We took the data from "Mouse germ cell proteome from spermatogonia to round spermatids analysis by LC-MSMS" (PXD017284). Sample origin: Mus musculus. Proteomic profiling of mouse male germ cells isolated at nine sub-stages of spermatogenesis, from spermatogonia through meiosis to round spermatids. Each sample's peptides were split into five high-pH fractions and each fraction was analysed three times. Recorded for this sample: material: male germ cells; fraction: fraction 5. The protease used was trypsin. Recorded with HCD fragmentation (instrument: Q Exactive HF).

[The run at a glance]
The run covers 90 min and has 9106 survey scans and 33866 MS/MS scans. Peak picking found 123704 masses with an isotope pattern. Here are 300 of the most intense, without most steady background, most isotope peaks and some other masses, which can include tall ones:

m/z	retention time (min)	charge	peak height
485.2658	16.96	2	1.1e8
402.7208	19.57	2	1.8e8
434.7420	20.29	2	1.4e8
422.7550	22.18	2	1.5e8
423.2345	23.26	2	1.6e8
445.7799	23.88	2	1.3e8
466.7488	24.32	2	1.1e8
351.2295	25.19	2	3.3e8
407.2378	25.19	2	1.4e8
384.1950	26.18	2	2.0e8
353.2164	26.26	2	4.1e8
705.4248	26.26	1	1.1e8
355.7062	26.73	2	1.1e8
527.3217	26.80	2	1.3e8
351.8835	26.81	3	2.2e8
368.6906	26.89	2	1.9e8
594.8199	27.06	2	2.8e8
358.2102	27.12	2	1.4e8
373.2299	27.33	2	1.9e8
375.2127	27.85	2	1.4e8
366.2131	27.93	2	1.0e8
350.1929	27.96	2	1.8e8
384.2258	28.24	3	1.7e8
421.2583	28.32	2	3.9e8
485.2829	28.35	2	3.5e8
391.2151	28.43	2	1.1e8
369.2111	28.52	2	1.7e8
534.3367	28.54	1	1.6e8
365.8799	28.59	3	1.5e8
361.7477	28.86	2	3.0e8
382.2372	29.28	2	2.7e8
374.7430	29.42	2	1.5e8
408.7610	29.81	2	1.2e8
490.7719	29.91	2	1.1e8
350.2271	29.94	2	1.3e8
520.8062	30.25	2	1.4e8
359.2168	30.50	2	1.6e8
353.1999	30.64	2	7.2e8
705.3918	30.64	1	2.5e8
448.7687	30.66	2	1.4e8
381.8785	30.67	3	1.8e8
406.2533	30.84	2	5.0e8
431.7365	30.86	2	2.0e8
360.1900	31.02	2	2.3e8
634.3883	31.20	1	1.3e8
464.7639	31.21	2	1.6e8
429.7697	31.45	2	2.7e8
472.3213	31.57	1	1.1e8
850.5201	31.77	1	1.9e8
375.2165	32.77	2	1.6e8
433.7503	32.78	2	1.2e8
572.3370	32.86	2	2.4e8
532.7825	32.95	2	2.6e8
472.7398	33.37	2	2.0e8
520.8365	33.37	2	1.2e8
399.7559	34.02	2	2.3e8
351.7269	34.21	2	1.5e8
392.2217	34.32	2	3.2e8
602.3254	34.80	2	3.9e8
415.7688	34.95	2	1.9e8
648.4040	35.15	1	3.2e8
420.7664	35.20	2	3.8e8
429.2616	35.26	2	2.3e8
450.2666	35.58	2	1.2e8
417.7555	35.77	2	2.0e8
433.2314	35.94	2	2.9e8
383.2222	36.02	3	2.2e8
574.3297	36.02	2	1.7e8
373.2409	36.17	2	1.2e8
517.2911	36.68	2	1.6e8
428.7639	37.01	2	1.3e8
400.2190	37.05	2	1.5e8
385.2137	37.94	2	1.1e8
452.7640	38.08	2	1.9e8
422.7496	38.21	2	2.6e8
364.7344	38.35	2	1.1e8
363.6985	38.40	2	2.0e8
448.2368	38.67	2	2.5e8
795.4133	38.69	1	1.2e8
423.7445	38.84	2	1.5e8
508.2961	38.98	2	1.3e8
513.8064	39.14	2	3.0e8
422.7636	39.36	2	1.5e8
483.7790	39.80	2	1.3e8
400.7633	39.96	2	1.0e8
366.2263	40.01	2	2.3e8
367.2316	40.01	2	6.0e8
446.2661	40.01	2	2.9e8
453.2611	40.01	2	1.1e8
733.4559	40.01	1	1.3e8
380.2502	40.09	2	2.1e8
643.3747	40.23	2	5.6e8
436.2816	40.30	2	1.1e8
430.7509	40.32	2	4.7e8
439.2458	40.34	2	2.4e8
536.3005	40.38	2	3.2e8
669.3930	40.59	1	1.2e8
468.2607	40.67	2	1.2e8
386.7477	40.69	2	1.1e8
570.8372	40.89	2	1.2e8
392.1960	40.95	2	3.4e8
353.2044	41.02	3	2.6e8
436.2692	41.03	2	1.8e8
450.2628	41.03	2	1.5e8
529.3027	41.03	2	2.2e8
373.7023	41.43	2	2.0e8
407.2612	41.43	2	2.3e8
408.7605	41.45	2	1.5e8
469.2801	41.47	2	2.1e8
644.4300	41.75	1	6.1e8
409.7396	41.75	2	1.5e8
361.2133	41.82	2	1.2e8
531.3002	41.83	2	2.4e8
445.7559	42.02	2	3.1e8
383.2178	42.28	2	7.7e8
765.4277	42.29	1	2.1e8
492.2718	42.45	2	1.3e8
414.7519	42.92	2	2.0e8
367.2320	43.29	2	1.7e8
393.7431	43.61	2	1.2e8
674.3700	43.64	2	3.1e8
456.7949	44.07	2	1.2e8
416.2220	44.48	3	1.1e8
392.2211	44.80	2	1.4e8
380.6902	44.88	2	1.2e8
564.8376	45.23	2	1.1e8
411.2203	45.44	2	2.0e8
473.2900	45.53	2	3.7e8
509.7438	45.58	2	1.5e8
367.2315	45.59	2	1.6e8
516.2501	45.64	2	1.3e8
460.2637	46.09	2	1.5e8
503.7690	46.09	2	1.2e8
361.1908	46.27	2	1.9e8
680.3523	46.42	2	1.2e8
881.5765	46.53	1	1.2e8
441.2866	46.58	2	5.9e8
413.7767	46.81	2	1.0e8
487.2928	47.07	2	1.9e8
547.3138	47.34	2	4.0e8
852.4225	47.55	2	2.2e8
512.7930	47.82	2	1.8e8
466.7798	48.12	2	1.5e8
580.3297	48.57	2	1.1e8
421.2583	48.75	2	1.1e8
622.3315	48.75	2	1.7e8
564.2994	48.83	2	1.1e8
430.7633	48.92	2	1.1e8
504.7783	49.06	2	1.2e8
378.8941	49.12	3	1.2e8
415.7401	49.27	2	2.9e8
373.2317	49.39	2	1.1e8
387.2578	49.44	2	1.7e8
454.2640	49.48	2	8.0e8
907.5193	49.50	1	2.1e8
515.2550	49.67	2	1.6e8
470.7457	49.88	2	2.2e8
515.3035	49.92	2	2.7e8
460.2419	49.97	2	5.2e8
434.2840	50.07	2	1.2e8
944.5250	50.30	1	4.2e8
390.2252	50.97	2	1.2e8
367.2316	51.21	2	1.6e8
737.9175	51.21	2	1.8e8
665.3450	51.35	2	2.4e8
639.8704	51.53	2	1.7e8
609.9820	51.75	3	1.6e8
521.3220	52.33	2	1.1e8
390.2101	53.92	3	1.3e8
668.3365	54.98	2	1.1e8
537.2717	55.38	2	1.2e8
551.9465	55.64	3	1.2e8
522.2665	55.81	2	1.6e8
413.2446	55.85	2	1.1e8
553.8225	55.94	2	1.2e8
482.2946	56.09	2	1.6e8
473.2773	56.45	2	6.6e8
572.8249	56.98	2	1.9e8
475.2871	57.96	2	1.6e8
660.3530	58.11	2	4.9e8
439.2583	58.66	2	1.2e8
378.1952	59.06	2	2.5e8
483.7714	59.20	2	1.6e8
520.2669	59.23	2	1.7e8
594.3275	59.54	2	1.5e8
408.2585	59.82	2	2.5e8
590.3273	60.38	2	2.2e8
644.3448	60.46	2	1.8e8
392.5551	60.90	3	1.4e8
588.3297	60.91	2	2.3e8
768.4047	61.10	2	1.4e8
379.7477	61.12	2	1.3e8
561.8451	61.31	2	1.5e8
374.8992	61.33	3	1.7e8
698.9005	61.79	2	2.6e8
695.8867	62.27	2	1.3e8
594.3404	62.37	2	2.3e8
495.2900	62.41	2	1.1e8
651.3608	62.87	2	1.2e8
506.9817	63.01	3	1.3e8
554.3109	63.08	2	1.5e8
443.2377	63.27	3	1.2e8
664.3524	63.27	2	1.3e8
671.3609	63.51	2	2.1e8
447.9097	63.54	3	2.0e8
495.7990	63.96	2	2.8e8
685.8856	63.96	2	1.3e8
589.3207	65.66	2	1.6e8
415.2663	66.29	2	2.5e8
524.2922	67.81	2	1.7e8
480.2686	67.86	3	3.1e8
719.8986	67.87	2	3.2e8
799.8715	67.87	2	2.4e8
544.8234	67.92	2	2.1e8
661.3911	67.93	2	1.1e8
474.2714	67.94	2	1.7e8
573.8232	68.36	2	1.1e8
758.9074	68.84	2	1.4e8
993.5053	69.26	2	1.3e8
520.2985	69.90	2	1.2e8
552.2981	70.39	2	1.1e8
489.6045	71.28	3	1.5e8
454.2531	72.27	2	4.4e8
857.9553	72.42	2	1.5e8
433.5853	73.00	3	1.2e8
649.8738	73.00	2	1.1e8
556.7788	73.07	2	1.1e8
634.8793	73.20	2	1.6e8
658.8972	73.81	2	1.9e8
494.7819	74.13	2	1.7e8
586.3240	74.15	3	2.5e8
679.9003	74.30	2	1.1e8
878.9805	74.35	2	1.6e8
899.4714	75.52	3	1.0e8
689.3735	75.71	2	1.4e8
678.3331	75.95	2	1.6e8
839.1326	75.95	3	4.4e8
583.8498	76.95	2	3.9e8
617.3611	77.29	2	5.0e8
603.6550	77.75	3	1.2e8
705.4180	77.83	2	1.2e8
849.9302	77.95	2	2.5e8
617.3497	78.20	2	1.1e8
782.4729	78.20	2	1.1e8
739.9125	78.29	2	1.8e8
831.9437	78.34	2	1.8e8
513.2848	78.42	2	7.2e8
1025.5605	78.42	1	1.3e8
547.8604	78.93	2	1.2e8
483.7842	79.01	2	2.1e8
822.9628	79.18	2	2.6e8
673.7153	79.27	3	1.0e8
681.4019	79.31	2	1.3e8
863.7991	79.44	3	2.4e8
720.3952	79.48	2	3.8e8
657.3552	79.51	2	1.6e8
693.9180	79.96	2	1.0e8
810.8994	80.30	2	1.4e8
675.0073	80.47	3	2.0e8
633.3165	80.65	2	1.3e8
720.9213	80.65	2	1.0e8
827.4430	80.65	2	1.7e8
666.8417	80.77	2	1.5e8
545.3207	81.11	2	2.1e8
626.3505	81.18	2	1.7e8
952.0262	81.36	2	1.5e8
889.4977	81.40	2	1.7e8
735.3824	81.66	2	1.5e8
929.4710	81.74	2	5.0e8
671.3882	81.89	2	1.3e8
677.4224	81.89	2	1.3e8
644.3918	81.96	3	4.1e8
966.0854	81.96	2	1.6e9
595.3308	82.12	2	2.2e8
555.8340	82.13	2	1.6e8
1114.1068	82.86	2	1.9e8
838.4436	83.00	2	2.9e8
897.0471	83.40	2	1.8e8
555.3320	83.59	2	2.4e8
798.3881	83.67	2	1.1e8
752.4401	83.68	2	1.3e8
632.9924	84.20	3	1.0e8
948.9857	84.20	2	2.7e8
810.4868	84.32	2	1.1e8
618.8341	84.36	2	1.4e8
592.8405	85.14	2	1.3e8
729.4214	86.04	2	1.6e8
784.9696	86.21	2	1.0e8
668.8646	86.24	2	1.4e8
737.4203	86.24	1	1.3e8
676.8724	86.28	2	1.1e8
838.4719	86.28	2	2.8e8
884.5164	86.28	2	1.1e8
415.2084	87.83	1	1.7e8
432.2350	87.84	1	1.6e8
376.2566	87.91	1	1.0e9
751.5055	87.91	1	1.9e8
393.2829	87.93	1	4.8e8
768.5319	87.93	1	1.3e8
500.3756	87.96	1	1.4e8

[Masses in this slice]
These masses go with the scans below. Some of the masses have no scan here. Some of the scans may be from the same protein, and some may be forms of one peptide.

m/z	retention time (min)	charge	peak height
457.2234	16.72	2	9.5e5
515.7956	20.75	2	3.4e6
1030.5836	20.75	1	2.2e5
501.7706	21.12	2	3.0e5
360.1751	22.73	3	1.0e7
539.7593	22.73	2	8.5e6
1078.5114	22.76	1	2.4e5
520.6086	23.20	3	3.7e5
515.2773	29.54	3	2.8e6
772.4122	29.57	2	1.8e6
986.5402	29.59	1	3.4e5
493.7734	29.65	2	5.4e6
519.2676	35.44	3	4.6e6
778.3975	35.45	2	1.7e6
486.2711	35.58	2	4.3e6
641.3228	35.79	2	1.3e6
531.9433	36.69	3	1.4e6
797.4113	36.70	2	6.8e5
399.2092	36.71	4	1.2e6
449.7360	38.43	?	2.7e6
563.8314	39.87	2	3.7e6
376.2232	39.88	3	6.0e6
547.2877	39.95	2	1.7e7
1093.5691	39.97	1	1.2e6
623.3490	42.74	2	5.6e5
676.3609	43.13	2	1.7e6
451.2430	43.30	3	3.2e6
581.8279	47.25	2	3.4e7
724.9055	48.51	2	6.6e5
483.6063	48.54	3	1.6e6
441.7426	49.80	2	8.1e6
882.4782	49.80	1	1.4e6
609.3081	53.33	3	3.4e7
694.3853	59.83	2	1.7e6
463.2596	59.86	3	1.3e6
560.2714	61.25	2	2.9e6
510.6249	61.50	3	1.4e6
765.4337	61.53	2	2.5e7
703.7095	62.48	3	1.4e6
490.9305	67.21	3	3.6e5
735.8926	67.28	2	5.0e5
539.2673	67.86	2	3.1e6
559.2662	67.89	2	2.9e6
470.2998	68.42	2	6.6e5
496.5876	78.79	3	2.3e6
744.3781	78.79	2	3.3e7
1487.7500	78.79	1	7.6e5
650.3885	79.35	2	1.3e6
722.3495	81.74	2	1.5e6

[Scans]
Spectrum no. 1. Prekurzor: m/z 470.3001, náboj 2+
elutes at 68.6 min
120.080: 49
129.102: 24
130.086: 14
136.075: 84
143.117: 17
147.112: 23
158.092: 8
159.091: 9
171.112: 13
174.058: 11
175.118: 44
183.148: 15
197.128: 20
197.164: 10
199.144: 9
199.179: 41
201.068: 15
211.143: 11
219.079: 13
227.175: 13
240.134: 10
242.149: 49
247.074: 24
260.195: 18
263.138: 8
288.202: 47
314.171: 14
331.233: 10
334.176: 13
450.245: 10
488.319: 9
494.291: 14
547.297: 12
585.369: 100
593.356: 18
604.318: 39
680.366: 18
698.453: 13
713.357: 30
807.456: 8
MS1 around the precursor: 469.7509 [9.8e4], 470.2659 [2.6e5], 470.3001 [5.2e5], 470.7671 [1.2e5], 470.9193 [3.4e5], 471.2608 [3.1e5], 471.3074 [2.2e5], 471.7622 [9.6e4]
Likeliest peptide: GALLPLSLR
Assignment confidence: confident
Alternatives: none found
Marked peaks: 158.092 [y1-NH3] | 175.118 [y1] | 242.149 [b3] | 288.202 [y2] | 488.319 [y4] | 585.369 [y5] | 698.453 [y6]

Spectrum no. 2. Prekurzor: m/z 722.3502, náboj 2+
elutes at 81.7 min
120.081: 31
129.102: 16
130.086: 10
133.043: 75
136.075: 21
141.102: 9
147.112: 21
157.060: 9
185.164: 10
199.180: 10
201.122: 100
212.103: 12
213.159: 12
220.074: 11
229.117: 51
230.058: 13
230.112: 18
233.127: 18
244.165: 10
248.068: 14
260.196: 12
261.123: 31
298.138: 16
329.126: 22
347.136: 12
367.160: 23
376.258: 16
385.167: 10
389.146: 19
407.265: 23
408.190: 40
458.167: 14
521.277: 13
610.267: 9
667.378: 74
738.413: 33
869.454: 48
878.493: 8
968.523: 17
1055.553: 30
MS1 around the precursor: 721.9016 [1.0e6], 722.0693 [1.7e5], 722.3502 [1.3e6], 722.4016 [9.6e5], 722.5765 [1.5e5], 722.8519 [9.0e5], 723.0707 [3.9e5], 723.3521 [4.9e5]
Likeliest peptide: DLC(cam)SVMAPYFLK
Assignment confidence: confident
Alternatives: none found
Marked peaks: 120.081 [F immonium] | 129.102 [y1-H2O] | 130.086 [y1-NH3] | 133.043 [C(cam) immonium] | 136.075 [Y immonium] | 147.112 [y1] | 201.122 [a2] | 220.074 [int C(cam)S-CO] | 229.117 [b2] | 230.058 [int C(cam)S-H2O] | 233.127 [int PY-CO] | 248.068 [int C(cam)S] | 260.196 [y2] | 261.123 [int PY] | 329.126 [int C(cam)SV-H2O] | 347.136 [int C(cam)SV] | 389.146 [b3] | 407.265 [y3] | 408.190 [int PYF] | 458.167 [b4-H2O] | 521.277 [int PYFL] | 667.378 [y5] | 738.413 [y6] | 869.454 [y7] | 968.523 [y8] | 1055.553 [y9]

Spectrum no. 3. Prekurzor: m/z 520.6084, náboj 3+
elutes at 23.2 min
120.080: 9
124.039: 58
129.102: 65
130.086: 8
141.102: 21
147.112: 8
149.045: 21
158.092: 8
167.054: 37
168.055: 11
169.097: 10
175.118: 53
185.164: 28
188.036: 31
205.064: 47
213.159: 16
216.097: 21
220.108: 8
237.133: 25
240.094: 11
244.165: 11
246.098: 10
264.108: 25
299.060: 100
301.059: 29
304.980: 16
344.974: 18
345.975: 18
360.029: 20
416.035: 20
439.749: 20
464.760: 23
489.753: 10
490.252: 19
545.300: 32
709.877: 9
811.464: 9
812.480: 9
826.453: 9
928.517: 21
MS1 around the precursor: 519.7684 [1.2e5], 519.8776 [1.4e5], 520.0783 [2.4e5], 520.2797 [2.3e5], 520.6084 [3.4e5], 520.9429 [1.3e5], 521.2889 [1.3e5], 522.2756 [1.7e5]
Likeliest peptide: GM(ox)IVTNPGTKPSSVR
Assignment confidence: probable
Alternatives: none found
Marked peaks: 158.092 [y1-NH3] | 175.118 [y1] | 205.064 [b2] | 464.760 [y9++] | 545.300 [y5] | 928.517 [y9]

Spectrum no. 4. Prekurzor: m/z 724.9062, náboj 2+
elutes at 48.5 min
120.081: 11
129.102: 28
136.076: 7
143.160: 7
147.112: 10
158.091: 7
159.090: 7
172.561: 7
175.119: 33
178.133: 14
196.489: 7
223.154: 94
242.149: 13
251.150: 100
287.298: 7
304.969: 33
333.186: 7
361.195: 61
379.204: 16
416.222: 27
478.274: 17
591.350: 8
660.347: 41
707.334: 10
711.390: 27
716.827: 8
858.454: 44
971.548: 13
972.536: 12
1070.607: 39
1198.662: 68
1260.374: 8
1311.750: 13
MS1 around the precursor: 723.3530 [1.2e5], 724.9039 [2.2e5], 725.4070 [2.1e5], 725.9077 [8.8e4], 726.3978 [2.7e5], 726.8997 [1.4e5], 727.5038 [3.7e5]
Likeliest peptide: HLQVIFGHLAASR
Assignment confidence: confident
Alternatives: none found
Marked peaks: 120.081 [F immonium] | 158.091 [y1-NH3] | 175.119 [y1] | 223.154 [a2] | 242.149 [int LQ] | 251.150 [b2] | 333.186 [y3] | 361.195 [b3-H2O] | 379.204 [b3] | 478.274 [b4] | 711.390 [y7] | 858.454 [y8] | 971.548 [y9] | 1070.607 [y10] | 1198.662 [y11] | 1311.750 [y12]

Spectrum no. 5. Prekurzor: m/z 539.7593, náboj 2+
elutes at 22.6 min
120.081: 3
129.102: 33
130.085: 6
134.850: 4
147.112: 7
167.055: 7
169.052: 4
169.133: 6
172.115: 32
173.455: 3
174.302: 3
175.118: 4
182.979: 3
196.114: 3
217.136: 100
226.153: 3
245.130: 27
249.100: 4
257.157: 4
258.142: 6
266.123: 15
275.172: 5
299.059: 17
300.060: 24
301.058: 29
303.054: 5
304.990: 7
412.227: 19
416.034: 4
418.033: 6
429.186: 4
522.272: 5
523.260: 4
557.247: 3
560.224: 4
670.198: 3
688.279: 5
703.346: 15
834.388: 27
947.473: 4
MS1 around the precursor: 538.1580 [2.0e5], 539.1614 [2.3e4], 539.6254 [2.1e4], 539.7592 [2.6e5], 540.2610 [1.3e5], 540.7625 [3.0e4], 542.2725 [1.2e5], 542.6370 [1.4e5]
Likeliest peptide: MLMYQHQK
Assignment confidence: confident
Alternatives: none found
Marked peaks: 129.102 [y1-H2O] | 130.085 [y1-NH3] | 147.112 [y1] | 217.136 [a2] | 245.130 [b2] | 257.157 [y2-H2O] | 258.142 [y2-NH3] | 266.123 [int QH] | 275.172 [y2] | 412.227 [y3] | 429.186 [int YQH] | 522.272 [y4-H2O] | 523.260 [y4-NH3] | 557.247 [int YQHQ] | 560.224 [int MYQH] | 703.346 [y5] | 834.388 [y6] | 947.473 [y7]

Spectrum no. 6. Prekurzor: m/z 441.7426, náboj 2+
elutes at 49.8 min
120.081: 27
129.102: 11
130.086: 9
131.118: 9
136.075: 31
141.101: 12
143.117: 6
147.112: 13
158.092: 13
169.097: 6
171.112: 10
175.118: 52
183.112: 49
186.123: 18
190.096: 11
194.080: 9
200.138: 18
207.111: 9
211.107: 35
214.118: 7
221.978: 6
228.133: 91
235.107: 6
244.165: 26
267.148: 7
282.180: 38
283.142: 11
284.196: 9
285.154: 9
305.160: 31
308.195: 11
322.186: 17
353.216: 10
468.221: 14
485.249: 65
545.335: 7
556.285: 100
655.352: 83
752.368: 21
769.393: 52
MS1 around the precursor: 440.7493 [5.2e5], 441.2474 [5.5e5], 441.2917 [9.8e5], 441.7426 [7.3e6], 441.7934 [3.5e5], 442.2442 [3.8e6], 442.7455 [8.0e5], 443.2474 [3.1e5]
Likeliest peptide: LNVAYFR
Assignment confidence: confident
Alternatives: none found
Marked peaks: 120.081 [F immonium] | 136.075 [Y immonium] | 143.117 [int VA-CO] | 158.092 [y1-NH3] | 171.112 [int VA] | 175.118 [y1] | 186.123 [int NV-CO] | 200.138 [a2] | 207.111 [int AY-CO] | 211.107 [b2-NH3] | 214.118 [int NV] | 228.133 [b2] | 235.107 [int AY] | 285.154 [int NVA] | 305.160 [y2-NH3] | 322.186 [y2] | 468.221 [y3-NH3] | 485.249 [y3] | 556.285 [y4] | 655.352 [y5] | 752.368 [y6-NH3] | 769.393 [y6]

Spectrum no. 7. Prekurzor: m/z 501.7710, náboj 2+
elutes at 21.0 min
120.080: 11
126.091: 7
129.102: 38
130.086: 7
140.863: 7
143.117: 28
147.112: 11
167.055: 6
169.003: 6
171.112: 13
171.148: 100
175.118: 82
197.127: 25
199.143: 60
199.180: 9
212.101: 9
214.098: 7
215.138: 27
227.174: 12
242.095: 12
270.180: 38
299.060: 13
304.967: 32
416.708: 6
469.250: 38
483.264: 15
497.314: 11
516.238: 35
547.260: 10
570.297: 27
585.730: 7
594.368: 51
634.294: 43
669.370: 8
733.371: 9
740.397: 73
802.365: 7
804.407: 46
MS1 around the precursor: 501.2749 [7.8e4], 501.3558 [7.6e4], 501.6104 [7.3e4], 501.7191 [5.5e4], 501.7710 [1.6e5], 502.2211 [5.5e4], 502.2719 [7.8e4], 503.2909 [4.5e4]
Likeliest peptide: VVAVSPQM(ox)R
Assignment confidence: confident
Alternatives: none found
Marked peaks: 143.117 [int VA-CO] | 171.112 [int VA] | 171.148 [a2] | 175.118 [y1] | 199.143 [b2] | 270.180 [b3] | 483.264 [y4-CH4SO] | 547.260 [y4] | 570.297 [y5-CH4SO] | 634.294 [y5] | 733.371 [y6] | 740.397 [y7-CH4SO] | 804.407 [y7]

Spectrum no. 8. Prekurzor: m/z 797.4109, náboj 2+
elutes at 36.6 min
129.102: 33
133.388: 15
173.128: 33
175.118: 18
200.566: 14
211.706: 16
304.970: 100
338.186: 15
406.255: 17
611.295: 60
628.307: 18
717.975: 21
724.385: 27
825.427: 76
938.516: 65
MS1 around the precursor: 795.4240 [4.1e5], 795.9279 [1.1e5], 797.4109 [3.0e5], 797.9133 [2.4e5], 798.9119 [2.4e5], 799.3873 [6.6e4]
Likeliest peptide: TVGFNHLTLGHNQR
Assignment confidence: probable
Alternatives: none found
Marked peaks: 173.128 [a2] | 175.118 [y1] | 611.295 [y5] | 724.385 [y6] | 825.427 [y7] | 938.516 [y8]

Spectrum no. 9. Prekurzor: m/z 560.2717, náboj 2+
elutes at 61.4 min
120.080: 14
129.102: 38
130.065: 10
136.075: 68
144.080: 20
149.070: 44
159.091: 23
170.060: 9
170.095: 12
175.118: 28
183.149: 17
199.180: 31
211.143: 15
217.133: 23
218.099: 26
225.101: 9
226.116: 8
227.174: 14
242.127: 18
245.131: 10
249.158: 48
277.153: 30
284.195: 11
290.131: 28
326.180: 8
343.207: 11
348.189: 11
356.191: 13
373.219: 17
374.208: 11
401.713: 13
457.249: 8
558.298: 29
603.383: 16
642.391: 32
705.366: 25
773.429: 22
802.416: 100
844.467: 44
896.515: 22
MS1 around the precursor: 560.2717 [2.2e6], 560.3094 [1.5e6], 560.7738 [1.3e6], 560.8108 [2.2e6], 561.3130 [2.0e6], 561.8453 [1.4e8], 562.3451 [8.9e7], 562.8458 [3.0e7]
Likeliest peptide: WMPFTNPAR
Assignment confidence: confident
Alternatives: none found
Marked peaks: 120.080 [F immonium] | 159.091 [W immonium] | 175.118 [y1] | 290.131 [a2] | 326.180 [y3-NH3] | 343.207 [y3] | 401.713 [y7++] | 457.249 [y4] | 558.298 [y5] | 705.366 [y6] | 802.416 [y7]
Likely interfering peptide: LYAMGLVPTR [z=2] - 277.153 [b2] | 348.189 [b3] | 373.219 [y3] | 642.391 [y6] | 773.429 [y7] | 844.467 [y8]

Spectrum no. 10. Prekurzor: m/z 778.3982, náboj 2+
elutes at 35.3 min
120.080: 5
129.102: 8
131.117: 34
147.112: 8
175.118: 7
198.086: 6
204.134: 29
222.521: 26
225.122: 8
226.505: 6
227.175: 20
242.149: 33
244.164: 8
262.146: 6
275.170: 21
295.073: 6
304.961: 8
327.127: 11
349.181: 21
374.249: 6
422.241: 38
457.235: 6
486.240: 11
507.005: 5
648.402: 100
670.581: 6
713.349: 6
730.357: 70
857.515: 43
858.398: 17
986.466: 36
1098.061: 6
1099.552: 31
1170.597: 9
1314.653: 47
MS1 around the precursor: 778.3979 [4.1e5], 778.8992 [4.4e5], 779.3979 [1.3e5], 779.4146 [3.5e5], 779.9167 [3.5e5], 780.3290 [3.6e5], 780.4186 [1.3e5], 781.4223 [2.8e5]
Likeliest peptide: LQGSALQQPFHSSR
Assignment confidence: confident
Alternatives: none found
Marked peaks: 120.080 [F immonium] | 175.118 [y1] | 225.122 [b2-NH3] | 242.149 [b2] | 262.146 [y2] | 349.181 [y3] | 457.235 [b5] | 486.240 [y4] | 713.349 [y6-NH3] | 730.357 [y6] | 986.466 [y8] | 1099.552 [y9] | 1170.597 [y10] | 1314.653 [y12]

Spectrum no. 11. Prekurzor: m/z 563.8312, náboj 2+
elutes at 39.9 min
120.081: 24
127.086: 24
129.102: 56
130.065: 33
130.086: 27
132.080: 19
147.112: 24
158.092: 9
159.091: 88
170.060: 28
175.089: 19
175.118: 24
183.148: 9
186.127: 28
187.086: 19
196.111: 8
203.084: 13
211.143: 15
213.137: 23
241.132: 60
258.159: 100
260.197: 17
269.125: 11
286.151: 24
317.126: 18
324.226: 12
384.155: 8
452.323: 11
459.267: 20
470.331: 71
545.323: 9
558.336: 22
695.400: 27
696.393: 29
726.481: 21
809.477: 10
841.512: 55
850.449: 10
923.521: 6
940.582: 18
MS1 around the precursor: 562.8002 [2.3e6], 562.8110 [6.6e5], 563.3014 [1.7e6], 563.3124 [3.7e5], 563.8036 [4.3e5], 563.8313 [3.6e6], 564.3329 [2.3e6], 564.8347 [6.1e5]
Likeliest peptide: WVDGAKPLLK
Assignment confidence: confident
Alternatives: none found
Marked peaks: 129.102 [y1-H2O] | 130.086 [y1-NH3] | 147.112 [y1] | 159.091 [W immonium] | 183.148 [int PL-CO] | 211.143 [int PL] | 258.159 [a2] | 260.197 [y2] | 286.151 [b2] | 324.226 [int PLL] | 452.323 [y4-H2O] | 470.331 [y4] | 726.481 [y7] | 841.512 [y8] | 850.449 [b8-NH3] | 940.582 [y9]

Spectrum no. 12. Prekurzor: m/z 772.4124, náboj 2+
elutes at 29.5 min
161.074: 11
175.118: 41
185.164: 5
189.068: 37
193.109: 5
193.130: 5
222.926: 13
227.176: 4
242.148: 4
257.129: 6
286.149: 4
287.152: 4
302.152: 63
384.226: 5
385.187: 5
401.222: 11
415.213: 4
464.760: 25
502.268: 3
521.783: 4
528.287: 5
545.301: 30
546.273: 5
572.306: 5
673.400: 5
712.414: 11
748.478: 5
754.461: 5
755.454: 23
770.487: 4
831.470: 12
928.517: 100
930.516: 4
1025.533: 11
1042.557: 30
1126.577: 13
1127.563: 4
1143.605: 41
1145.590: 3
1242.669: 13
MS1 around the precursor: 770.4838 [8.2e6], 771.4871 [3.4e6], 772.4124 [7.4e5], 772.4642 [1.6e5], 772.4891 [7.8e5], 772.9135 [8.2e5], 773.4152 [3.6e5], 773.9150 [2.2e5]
Against scan 3, the neutral mass is about 15.99 Da lighter. Shared peaks include that scan's y1, y5, y9 and y9++. Shifted by that mass: scan 3's b2 to 189.068.
Likeliest peptide: GMIVTNPGTKPSSVR
Assignment confidence: confident
Alternatives: none found
Marked peaks: 161.074 [a2] | 175.118 [y1] | 189.068 [b2] | 302.152 [b3] | 401.222 [b4] | 464.760 [y9++] | 502.268 [b5] | 521.783 [y10++] | 545.301 [y5] | 572.306 [y11++] | 673.400 [y6] | 831.470 [y8] | 928.517 [y9] | 1025.533 [y10-NH3] | 1042.557 [y10] | 1126.577 [y11-NH3] | 1143.605 [y11] | 1242.669 [y12]

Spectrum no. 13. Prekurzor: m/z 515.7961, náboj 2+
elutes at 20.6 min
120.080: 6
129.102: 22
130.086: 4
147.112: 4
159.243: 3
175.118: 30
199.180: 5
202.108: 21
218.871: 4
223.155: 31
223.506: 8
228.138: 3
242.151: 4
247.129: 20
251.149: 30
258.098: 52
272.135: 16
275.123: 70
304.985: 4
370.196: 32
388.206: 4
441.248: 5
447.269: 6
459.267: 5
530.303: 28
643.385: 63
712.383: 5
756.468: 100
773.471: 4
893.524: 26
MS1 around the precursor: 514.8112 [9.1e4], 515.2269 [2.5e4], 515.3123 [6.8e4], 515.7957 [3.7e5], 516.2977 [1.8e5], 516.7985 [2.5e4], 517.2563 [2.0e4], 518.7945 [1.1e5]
Likeliest peptide: HHLLAAVNR
Assignment confidence: confident
Alternatives: none found
Marked peaks: 175.118 [y1] | 242.151 [int AAV] | 247.129 [a2] | 251.149 [b4++] | 272.135 [y2-NH3] | 275.123 [b2] | 370.196 [b3-H2O] | 388.206 [b3] | 447.269 [y8++] | 459.267 [y4] | 530.303 [y5] | 643.385 [y6] | 756.468 [y7] | 893.524 [y8]

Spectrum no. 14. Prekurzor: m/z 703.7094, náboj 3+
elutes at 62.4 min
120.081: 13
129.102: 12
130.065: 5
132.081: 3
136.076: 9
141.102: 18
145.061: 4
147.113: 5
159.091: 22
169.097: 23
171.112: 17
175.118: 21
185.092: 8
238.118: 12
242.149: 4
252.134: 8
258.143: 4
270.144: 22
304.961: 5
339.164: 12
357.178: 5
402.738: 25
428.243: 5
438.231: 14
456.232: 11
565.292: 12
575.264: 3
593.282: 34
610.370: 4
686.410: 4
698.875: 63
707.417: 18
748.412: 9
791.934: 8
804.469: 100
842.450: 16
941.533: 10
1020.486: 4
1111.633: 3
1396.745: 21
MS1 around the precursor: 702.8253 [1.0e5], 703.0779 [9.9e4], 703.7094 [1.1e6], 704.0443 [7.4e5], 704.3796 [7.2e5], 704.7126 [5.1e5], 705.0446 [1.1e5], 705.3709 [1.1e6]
Likeliest peptide: LGSPATSVPGMGLHPPGPPLAR
Assignment confidence: confident
Alternatives: none found
Marked peaks: 141.102 [int PA-CO] | 145.061 [int GS] | 169.097 [int PA] | 171.112 [b2] | 175.118 [y1] | 185.092 [int SP] | 252.134 [int PPG] | 258.143 [b3] | 270.144 [int PAT] | 357.178 [int SPAT] | 402.738 [y8++] | 593.282 [int PGMGLH] | 610.370 [y6] | 698.875 [y14++] | 707.417 [y7] | 748.412 [y15++] | 791.934 [y16++] | 804.469 [y8] | 842.450 [y17++] | 941.533 [y9] | 1111.633 [y11] | 1396.745 [y14]

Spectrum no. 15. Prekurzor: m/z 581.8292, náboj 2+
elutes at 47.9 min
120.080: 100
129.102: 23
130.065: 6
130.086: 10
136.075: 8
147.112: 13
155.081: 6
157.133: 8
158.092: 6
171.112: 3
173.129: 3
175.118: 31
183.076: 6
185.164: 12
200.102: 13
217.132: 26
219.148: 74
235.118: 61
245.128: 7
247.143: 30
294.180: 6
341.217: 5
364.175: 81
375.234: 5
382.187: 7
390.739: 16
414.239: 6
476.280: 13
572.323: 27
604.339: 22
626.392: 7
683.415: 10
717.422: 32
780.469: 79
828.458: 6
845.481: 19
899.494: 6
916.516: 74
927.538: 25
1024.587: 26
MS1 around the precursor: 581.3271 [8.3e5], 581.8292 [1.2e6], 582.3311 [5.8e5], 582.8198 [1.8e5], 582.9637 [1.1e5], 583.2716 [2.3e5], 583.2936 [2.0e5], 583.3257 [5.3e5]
Likeliest peptide: FVAQLQTSIR
Assignment confidence: confident
Alternatives: none found
Marked peaks: 120.080 [F immonium] | 158.092 [y1-NH3] | 171.112 [int VA] | 175.118 [y1] | 200.102 [int AQ] | 219.148 [a2] | 247.143 [b2] | 375.234 [y3] | 414.239 [y7-H2O++] | 476.280 [y4] | 604.339 [y5] | 717.422 [y6] | 828.458 [y7-NH3] | 845.481 [y7] | 899.494 [y8-NH3] | 916.516 [y8]

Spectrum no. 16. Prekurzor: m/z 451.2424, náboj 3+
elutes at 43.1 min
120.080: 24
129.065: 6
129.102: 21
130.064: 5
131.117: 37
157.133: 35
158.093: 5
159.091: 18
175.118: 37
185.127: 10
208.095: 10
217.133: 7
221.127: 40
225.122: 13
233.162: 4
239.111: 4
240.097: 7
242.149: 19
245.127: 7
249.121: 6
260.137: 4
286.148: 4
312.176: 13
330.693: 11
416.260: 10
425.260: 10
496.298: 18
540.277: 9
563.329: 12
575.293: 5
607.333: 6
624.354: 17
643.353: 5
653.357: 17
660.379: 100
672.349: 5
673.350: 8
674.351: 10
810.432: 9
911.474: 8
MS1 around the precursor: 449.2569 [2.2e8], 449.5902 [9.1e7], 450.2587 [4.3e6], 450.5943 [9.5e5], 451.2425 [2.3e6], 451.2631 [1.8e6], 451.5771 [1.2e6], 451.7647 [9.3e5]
Likeliest peptide: ALQQTWQALHR
Assignment confidence: confident
Alternatives: none found
Marked peaks: 157.133 [a2] | 158.093 [y1-NH3] | 159.091 [W immonium] | 175.118 [y1] | 185.127 [b2] | 312.176 [y2] | 425.260 [y3] | 496.298 [y4] | 575.293 [y9-H2O++] | 607.333 [y5-NH3] | 624.354 [y5] | 810.432 [y6] | 911.474 [y7]

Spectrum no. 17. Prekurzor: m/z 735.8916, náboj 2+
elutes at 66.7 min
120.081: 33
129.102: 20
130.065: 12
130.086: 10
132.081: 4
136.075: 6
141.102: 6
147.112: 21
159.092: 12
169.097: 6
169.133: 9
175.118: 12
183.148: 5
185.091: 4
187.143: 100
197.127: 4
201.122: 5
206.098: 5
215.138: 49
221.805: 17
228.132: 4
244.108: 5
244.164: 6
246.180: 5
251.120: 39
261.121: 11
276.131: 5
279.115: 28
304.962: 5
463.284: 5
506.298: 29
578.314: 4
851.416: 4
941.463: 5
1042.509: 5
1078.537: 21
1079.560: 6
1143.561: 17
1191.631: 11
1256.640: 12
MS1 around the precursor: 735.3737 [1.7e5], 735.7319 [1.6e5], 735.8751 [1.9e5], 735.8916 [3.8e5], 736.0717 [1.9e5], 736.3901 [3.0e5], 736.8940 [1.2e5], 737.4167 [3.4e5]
Likeliest peptide: TILTTSNSFPYVK
Assignment confidence: confident
Alternatives: none found
Marked peaks: 120.081 [F immonium] | 129.102 [y1-H2O] | 130.086 [y1-NH3] | 136.075 [Y immonium] | 147.112 [y1] | 187.143 [a2] | 197.127 [b2-H2O] | 215.138 [b2] | 246.180 [y2] | 261.121 [int PY] | 506.298 [y4] | 941.463 [y8] | 1042.509 [y9] | 1143.561 [y10] | 1256.640 [y11]
Likely interfering peptide: MFIGGLSWDTSKK [z=2] - 279.115 [b2] | 463.284 [y4] | 578.314 [y5] | 851.416 [y7] | 1191.631 [y11]

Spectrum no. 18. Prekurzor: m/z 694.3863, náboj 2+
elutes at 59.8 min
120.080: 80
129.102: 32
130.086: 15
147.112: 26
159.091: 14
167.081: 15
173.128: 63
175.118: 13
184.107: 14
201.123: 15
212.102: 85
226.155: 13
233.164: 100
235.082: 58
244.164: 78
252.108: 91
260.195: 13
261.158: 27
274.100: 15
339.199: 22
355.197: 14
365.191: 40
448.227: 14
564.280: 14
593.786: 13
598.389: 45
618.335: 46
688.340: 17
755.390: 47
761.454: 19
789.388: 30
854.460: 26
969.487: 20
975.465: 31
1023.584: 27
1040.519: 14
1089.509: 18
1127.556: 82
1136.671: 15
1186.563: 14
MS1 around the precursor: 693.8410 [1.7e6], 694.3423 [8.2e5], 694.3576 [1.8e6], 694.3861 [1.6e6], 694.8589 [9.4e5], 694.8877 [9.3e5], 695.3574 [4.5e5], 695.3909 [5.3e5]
Likeliest peptide: NHLYVYPLQLK
Assignment confidence: confident
Alternatives: none found
Marked peaks: 129.102 [y1-H2O] | 130.086 [y1-NH3] | 147.112 [y1] | 235.082 [b2-NH3] | 252.108 [b2] | 260.195 [y2] | 339.199 [int PLQ] | 365.191 [b3] | 598.389 [y5] | 761.454 [y6] | 1023.584 [y8] | 1136.671 [y9]
Likely interfering peptide: FISADVHGIWSR [z=2] - 175.118 [y1] | 261.158 [b2] | 448.227 [y3] | 618.335 [y5] | 755.390 [y6] | 854.460 [y7] | 969.487 [y8] | 1040.519 [y9] | 1127.556 [y10]

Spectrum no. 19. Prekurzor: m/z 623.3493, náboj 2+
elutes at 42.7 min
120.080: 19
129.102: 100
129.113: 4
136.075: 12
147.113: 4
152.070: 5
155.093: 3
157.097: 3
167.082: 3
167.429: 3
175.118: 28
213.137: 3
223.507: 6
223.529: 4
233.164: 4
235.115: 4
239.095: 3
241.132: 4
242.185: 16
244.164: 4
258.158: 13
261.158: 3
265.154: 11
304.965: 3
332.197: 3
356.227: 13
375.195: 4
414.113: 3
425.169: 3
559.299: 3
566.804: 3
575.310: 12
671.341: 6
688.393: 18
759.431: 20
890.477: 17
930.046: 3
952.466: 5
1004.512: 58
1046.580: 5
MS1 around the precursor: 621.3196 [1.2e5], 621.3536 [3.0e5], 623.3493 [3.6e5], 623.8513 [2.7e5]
Likeliest peptide: LKNMALSIAER
Assignment confidence: confident
Alternatives: none found
Marked peaks: 129.113 [R immonium] | 175.118 [y1] | 242.185 [b2] | 356.227 [b3] | 375.195 [y3] | 566.804 [y10++] | 575.310 [y5] | 688.393 [y6] | 759.431 [y7] | 890.477 [y8] | 1004.512 [y9]

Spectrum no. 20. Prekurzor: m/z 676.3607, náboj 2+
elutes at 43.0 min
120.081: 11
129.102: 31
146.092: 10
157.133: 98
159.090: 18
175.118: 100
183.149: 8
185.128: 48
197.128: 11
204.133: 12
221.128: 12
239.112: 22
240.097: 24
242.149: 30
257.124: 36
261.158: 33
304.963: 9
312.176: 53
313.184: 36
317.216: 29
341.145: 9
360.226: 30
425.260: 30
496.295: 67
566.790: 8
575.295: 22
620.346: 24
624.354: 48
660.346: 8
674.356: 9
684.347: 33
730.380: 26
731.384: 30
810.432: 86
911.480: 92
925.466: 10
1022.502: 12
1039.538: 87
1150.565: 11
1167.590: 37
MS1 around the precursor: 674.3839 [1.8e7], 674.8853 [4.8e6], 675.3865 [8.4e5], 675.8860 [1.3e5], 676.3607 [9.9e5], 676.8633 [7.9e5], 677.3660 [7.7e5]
Same neutral mass as scan 16, at another charge and at about the same time. The peaks in common include scan 16's b2, y1, y2, y3, y4, y5, y6 and y7.
Likeliest peptide: ALQQTWQALHR
Assignment confidence: confident
Alternatives: none found
Marked peaks: 157.133 [a2] | 159.090 [W immonium] | 175.118 [y1] | 185.128 [b2] | 242.149 [int LQ] | 257.124 [int QQ] | 312.176 [y2] | 313.184 [b3] | 425.260 [y3] | 496.295 [y4] | 575.295 [y9-H2O++] | 624.354 [y5] | 810.432 [y6] | 911.480 [y7] | 1022.502 [y8-NH3] | 1039.538 [y8] | 1150.565 [y9-NH3] | 1167.590 [y9]

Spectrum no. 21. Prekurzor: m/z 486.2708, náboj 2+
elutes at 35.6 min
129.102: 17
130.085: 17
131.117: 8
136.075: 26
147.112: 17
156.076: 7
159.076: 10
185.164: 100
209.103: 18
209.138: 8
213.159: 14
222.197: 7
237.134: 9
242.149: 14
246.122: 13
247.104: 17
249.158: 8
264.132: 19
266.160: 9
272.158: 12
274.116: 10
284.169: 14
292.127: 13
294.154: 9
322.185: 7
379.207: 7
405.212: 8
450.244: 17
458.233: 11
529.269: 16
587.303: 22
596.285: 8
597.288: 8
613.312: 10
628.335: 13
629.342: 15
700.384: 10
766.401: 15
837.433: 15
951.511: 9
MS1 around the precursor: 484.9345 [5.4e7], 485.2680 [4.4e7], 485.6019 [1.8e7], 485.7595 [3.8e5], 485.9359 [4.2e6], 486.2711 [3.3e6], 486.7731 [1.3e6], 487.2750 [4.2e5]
Likeliest peptide: SALLHAGFR
Assignment confidence: confident
Alternatives: none found
Marked peaks: 159.076 [b2] | 272.158 [b3] | 294.154 [y5++] | 322.185 [y2] | 379.207 [y3] | 450.244 [y4] | 587.303 [y5] | 700.384 [y6]

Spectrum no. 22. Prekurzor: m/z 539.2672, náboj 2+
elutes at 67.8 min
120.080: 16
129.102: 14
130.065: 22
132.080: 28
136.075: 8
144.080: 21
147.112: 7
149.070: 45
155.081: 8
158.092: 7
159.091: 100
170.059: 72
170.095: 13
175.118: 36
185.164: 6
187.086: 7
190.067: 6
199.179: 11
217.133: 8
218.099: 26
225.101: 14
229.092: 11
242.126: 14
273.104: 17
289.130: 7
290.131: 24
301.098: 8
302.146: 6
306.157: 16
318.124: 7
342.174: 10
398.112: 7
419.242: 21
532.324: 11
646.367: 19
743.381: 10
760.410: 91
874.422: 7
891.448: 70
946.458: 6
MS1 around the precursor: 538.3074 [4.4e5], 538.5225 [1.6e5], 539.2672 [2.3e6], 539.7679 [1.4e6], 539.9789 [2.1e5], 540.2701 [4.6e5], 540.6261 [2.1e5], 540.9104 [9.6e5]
Likeliest peptide: WMNNLLMR
Assignment confidence: confident
Alternatives: none found
Marked peaks: 158.092 [y1-NH3] | 159.091 [W immonium] | 175.118 [y1] | 229.092 [int NN] | 289.130 [y2-NH3] | 290.131 [a2] | 306.157 [y2] | 318.124 [b2] | 342.174 [int NNL] | 419.242 [y3] | 532.324 [y4] | 646.367 [y5] | 743.381 [y6-NH3] | 760.410 [y6] | 874.422 [y7-NH3] | 891.448 [y7]

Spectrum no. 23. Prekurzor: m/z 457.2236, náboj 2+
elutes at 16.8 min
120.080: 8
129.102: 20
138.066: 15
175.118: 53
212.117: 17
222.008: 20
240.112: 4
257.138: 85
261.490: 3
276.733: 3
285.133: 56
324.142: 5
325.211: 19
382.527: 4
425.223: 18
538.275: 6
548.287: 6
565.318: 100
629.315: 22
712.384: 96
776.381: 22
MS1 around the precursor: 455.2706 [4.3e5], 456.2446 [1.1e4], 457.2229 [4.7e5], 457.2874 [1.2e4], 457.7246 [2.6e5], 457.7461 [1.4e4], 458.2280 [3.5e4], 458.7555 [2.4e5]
Likeliest peptide: HFGM(ox)LHR
Assignment confidence: probable
Alternatives: none found
Marked peaks: 120.080 [F immonium] | 175.118 [y1] | 257.138 [a2] | 285.133 [b2] | 324.142 [b3-H2O] | 538.275 [b5-CH4SO] | 565.318 [y5-CH4SO] | 629.315 [y5] | 712.384 [y6-CH4SO] | 776.381 [y6]

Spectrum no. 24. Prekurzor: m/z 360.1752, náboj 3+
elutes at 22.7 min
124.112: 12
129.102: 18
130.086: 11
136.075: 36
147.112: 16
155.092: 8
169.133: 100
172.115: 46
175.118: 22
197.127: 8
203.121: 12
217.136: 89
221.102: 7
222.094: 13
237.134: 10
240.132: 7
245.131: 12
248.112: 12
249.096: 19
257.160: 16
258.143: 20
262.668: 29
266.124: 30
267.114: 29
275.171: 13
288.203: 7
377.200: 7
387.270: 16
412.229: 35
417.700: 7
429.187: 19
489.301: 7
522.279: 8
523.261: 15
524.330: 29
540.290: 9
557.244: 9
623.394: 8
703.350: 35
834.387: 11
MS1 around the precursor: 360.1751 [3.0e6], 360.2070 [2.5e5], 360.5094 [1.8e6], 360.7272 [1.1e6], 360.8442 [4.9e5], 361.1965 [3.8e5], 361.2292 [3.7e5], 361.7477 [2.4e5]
The same neutral mass as scan 5, in a different charge state and at about the same time. Shared peaks include scan 5's b2, y1, y2, y3, y5 and y6.
Likeliest peptide: MLMYQHQK
Assignment confidence: confident
Alternatives: none found
Marked peaks: 129.102 [y1-H2O] | 130.086 [y1-NH3] | 136.075 [Y immonium] | 147.112 [y1] | 217.136 [a2] | 245.131 [b2] | 257.160 [y2-H2O] | 258.143 [y2-NH3] | 275.171 [y2] | 412.229 [y3] | 417.700 [y6++] | 429.187 [int YQH] | 522.279 [y4-H2O] | 523.261 [y4-NH3] | 540.290 [y4] | 557.244 [int YQHQ] | 703.350 [y5] | 834.387 [y6]

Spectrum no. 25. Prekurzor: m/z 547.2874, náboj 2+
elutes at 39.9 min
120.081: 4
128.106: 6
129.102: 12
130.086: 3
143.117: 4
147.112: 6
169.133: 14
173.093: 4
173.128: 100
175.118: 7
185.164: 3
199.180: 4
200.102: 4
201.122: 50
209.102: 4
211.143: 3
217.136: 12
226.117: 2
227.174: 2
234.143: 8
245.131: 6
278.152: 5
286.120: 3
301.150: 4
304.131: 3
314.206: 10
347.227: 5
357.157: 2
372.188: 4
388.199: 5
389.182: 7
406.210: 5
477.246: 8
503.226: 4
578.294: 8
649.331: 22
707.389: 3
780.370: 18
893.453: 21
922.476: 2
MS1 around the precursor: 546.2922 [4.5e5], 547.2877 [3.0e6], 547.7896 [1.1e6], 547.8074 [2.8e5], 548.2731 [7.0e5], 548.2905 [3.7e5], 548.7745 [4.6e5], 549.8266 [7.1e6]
Likeliest peptide: TVLMATAQMK
Assignment confidence: confident
Alternatives: none found
Marked peaks: 129.102 [y1-H2O] | 130.086 [y1-NH3] | 147.112 [y1] | 173.093 [int AT] | 173.128 [a2] | 200.102 [int AQ] | 201.122 [b2] | 217.136 [int LM-CO] | 245.131 [int LM] | 278.152 [y2] | 286.120 [int MAT-H2O] | 301.150 [int TAQ] | 304.131 [int MAT] | 314.206 [b3] | 372.188 [int ATAQ] | 388.199 [y3-H2O] | 389.182 [y3-NH3] | 406.210 [y3] | 477.246 [y4] | 578.294 [y5] | 649.331 [y6] | 780.370 [y7] | 893.453 [y8]

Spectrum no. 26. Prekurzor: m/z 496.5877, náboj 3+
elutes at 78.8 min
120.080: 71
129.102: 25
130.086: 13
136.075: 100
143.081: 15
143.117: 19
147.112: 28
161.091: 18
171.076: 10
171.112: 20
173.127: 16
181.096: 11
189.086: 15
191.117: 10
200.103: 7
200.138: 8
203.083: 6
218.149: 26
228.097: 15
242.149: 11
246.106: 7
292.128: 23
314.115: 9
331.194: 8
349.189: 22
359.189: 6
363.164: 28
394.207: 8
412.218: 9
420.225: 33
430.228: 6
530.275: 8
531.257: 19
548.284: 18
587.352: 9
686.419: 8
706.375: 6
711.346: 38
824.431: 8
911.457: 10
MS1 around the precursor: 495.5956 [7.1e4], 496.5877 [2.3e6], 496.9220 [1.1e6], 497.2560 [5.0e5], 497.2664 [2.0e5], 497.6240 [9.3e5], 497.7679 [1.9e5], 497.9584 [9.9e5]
Likeliest peptide: STGLAFSLYQAMAK
Assignment confidence: confident
Alternatives: none found
Marked peaks: 120.080 [F immonium] | 129.102 [y1-H2O] | 130.086 [y1-NH3] | 136.075 [Y immonium] | 143.117 [int GL-CO] | 147.112 [y1] | 161.091 [a2] | 171.076 [b2-H2O] | 171.112 [int GL] | 189.086 [b2] | 200.103 [int QA] | 200.138 [y2-H2O] | 203.083 [int AM] | 218.149 [y2] | 228.097 [b3-H2O] | 242.149 [int GLA] | 246.106 [b3] | 292.128 [int YQ] | 331.194 [a4] | 349.189 [y3] | 359.189 [b4] | 363.164 [int YQA] | 412.218 [b5-H2O] | 420.225 [y4] | 430.228 [b5] | 531.257 [y5-NH3] | 548.284 [y5] | 711.346 [y6] | 824.431 [y7] | 911.457 [y8]

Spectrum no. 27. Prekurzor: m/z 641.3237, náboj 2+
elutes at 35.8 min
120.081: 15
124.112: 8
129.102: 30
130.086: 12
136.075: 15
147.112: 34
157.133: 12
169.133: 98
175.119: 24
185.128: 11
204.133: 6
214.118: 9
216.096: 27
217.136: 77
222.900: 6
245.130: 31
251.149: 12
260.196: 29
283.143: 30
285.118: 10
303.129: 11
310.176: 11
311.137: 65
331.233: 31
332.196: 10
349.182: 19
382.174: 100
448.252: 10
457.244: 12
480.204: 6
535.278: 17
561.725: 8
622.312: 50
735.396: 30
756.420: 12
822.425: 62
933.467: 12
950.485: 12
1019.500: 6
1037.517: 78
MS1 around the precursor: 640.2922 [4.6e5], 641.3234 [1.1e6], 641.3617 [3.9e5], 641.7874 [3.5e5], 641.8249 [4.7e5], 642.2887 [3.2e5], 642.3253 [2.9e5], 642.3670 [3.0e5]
Likeliest peptide: LMSQSLSSVSSR
Assignment confidence: confident
Alternatives: none found
Marked peaks: 175.119 [y1] | 216.096 [int SQ] | 217.136 [a2] | 245.130 [b2] | 285.118 [int SQS-H2O] | 303.129 [int SQS] | 349.182 [y3] | 448.252 [y4] | 535.278 [y5] | 622.312 [y6] | 735.396 [y7] | 822.425 [y8] | 933.467 [b9] | 950.485 [y9] | 1019.500 [y10-H2O] | 1037.517 [y10]

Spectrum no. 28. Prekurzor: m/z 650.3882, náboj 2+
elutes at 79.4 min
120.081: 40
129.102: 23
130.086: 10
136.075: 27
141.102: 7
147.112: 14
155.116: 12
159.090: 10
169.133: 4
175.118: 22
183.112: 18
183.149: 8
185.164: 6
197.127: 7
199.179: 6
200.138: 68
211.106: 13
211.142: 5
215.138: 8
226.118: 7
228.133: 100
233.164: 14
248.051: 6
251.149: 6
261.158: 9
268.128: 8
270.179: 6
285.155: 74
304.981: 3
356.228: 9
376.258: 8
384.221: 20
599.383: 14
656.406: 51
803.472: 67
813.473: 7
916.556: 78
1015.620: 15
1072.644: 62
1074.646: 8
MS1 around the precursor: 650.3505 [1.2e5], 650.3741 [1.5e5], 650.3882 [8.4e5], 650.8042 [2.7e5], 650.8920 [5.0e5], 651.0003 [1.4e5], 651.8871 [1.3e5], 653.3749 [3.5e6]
Likeliest peptide: NLGVIFGPTLIR
Assignment confidence: confident
Alternatives: none found
Marked peaks: 120.081 [F immonium] | 175.118 [y1] | 197.127 [int TL-H2O] | 200.138 [a2] | 211.106 [b2-NH3] | 215.138 [int TL] | 228.133 [b2] | 233.164 [int IF-CO] | 261.158 [int IF] | 268.128 [b3-NH3] | 270.179 [int LGV] | 285.155 [b3] | 356.228 [a4] | 384.221 [b4] | 599.383 [y5] | 656.406 [y6] | 803.472 [y7] | 916.556 [y8] | 1015.620 [y9] | 1072.644 [y10]

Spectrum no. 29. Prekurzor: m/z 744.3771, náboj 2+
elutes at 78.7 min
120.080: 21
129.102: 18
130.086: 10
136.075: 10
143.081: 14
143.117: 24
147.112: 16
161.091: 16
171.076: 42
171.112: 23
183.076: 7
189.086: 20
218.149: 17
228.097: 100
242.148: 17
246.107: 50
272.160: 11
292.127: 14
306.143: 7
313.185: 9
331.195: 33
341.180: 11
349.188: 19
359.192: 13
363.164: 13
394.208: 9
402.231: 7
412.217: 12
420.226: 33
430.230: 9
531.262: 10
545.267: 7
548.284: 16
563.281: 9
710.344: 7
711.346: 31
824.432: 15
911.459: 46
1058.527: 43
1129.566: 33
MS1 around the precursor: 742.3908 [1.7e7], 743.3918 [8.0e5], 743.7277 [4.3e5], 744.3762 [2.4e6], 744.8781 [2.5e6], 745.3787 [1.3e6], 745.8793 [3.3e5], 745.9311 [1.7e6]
Same neutral mass as scan 26, at another charge and at about the same time. The peaks in common include that scan's y1, y2, y3, y4, y5, y6, y7 and y8.
Likeliest peptide: STGLAFSLYQAMAK
Assignment confidence: confident
Alternatives: none found
Marked peaks: 120.080 [F immonium] | 129.102 [y1-H2O] | 130.086 [y1-NH3] | 136.075 [Y immonium] | 143.117 [int GL-CO] | 147.112 [y1] | 161.091 [a2] | 171.076 [b2-H2O] | 171.112 [int GL] | 189.086 [b2] | 218.149 [y2] | 228.097 [b3-H2O] | 242.148 [int GLA] | 246.107 [b3] | 272.160 [int TGL] | 292.127 [int YQ] | 306.143 [int AFS] | 331.195 [a4] | 341.180 [b4-H2O] | 349.188 [y3] | 359.192 [b4] | 363.164 [int YQA] | 402.231 [a5] | 412.217 [b5-H2O] | 420.226 [y4] | 430.230 [b5] | 531.262 [y5-NH3] | 548.284 [y5] | 711.346 [y6] | 824.432 [y7] | 911.459 [y8] | 1058.527 [y9] | 1129.566 [y10]

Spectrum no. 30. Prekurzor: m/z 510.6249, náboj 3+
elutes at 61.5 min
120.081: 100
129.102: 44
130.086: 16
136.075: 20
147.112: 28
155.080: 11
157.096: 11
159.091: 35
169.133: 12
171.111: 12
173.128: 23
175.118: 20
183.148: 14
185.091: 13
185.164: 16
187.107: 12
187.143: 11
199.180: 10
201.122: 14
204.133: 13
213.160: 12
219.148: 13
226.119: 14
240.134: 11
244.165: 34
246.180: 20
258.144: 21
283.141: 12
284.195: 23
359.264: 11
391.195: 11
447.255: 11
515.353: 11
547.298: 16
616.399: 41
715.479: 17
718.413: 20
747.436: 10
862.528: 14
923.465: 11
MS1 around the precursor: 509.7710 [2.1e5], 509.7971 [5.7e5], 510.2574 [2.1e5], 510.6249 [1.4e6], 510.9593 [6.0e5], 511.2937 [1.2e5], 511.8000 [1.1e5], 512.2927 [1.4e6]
Likeliest peptide: VSAQGPQFVTGVIVK
Assignment confidence: confident
Alternatives: none found
Marked peaks: 120.081 [F immonium] | 129.102 [y1-H2O] | 130.086 [y1-NH3] | 147.112 [y1] | 187.107 [b2] | 240.134 [b3-H2O] | 246.180 [y2] | 258.144 [b3] | 283.141 [int QGP] | 359.264 [y3] | 515.353 [y5] | 616.399 [y6] | 862.528 [y8]

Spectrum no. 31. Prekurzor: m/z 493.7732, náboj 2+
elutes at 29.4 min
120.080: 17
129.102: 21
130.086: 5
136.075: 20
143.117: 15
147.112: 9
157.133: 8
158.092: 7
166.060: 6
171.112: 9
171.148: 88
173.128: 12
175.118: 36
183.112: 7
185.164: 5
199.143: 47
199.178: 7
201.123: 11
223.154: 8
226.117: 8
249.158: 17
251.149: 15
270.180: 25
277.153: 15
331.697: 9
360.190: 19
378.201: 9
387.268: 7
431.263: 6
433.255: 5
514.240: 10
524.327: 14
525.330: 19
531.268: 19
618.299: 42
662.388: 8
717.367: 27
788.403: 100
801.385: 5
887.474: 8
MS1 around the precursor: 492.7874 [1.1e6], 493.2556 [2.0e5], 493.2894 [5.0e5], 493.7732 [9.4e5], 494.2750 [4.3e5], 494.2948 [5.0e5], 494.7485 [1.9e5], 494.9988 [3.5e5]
Compared with scan 7, the neutral mass is about 16.00 Da lighter. Recurring here: scan 7's b2, b3 and y1. Moved by the same mass: scan 7's y4 to 531.268, y5 to 618.299, y6 to 717.367, y7 to 788.403.
Likeliest peptide: VVAVSPQMR
Assignment confidence: confident
Alternatives: none found
Marked peaks: 143.117 [int VA-CO] | 158.092 [y1-NH3] | 171.112 [int VA] | 171.148 [a2] | 175.118 [y1] | 199.143 [b2] | 226.117 [int PQ] | 270.180 [b3] | 514.240 [y4-NH3] | 531.268 [y4] | 618.299 [y5] | 717.367 [y6] | 788.403 [y7] | 887.474 [y8]

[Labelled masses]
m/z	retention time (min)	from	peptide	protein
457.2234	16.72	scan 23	HFGM(ox)LHR	Cdc37
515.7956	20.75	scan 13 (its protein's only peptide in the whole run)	HHLLAAVNR	Ttc9c (rests on one peptide)
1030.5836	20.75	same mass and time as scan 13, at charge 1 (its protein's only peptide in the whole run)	HHLLAAVNR	Ttc9c (rests on one peptide)
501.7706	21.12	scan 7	VVAVSPQM(ox)R	Trrap
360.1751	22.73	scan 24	MLMYQHQK	Trmt1
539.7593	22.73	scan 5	MLMYQHQK	Trmt1
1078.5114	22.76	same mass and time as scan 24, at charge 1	MLMYQHQK	Trmt1
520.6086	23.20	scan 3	GM(ox)IVTNPGTKPSSVR	Drosha
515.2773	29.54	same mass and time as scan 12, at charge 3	GMIVTNPGTKPSSVR	Drosha
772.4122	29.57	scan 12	GMIVTNPGTKPSSVR	Drosha
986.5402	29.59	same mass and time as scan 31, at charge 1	VVAVSPQMR	Trrap
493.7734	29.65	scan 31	VVAVSPQMR	Trrap
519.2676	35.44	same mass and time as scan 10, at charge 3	LQGSALQQPFHSSR	Ccdc22
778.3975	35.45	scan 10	LQGSALQQPFHSSR	Ccdc22
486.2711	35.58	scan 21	SALLHAGFR	Trmt1
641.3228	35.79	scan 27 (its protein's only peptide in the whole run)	LMSQSLSSVSSR	Rb1cc1 (rests on one peptide)
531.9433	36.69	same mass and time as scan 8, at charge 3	TVGFNHLTLGHNQR	Drosha
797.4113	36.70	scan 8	TVGFNHLTLGHNQR	Drosha
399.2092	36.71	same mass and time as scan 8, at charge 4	TVGFNHLTLGHNQR	Drosha
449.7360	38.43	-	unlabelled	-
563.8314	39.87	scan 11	WVDGAKPLLK	Dock11
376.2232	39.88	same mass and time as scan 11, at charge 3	WVDGAKPLLK	Dock11
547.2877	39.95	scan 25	TVLMATAQMK	Dock11 (or a close relative)
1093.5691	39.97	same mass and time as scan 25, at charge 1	TVLMATAQMK	Dock11 (or a close relative)
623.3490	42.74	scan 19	LKNMALSIAER	Nup93
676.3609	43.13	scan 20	ALQQTWQALHR	Pmf1
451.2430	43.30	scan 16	ALQQTWQALHR	Pmf1
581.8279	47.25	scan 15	FVAQLQTSIR	Pmf1
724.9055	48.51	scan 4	HLQVIFGHLAASR	Usp9x
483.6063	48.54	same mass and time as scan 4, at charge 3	HLQVIFGHLAASR	Usp9x
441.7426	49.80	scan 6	LNVAYFR	Trrap
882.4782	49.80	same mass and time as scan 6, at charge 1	LNVAYFR	Trrap
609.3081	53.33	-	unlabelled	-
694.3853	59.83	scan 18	NHLYVYPLQLK	Dock11
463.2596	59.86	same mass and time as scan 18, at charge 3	NHLYVYPLQLK	Dock11
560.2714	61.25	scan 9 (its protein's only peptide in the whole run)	WMPFTNPAR	Dmap1 (rests on one peptide)
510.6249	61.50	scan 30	VSAQGPQFVTGVIVK	Larp7
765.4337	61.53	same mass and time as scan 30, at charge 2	VSAQGPQFVTGVIVK	Larp7
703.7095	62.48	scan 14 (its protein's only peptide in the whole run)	LGSPATSVPGMGLHPPGPPLAR	Lnpk (rests on one peptide)
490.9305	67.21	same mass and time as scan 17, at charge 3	TILTTSNSFPYVK	Dock11
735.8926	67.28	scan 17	TILTTSNSFPYVK	Dock11
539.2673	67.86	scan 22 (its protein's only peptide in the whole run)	WMNNLLMR	Tbc1d22a (rests on one peptide)
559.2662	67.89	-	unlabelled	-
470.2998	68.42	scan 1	GALLPLSLR	Exoc2
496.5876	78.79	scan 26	STGLAFSLYQAMAK	Serpinh1
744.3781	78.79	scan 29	STGLAFSLYQAMAK	Serpinh1
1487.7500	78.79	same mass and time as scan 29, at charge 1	STGLAFSLYQAMAK	Serpinh1
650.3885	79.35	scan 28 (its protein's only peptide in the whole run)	NLGVIFGPTLIR	Arhgap29 (rests on one peptide)
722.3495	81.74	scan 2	DLC(cam)SVMAPYFLK	Pmf1

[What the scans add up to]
- Scans 2, 15, 16 and 20: 3 peptides of Polyamine-modulated factor 1 (Pmf1, Q9CPV5). These scans cover residues 77-86, 129-140 and 179-189 of its 202 residues.
- Scans 3, 8 and 12: 2 peptides of Ribonuclease 3 (Drosha, Q5HZJ0). These scans cover residues 738-752 and 1131-1144 of its 1373 residues.
- Scans 5, 21 and 24: 2 peptides of tRNA (guanine(26)-N(2))-dimethyltransferase (Trmt1, Q3TX08). These scans cover residues 214-221 and 466-474 of its 663 residues.
- Scans 6, 7 and 31: 2 peptides of Transformation/transcription domain-associated protein (Trrap, Q80YV3). These scans cover residues 2280-2288 and 2411-2417 of its 2565 residues.
- Scans 11, 17, 18 and 25: 4 peptides of Dedicator of cytokinesis protein 11 (Dock11, A2AF47). These scans cover residues 641-651, 803-812, 1582-1591 and 1887-1899 of its 2073 residues. 1 of the peptides could also come from a close relative.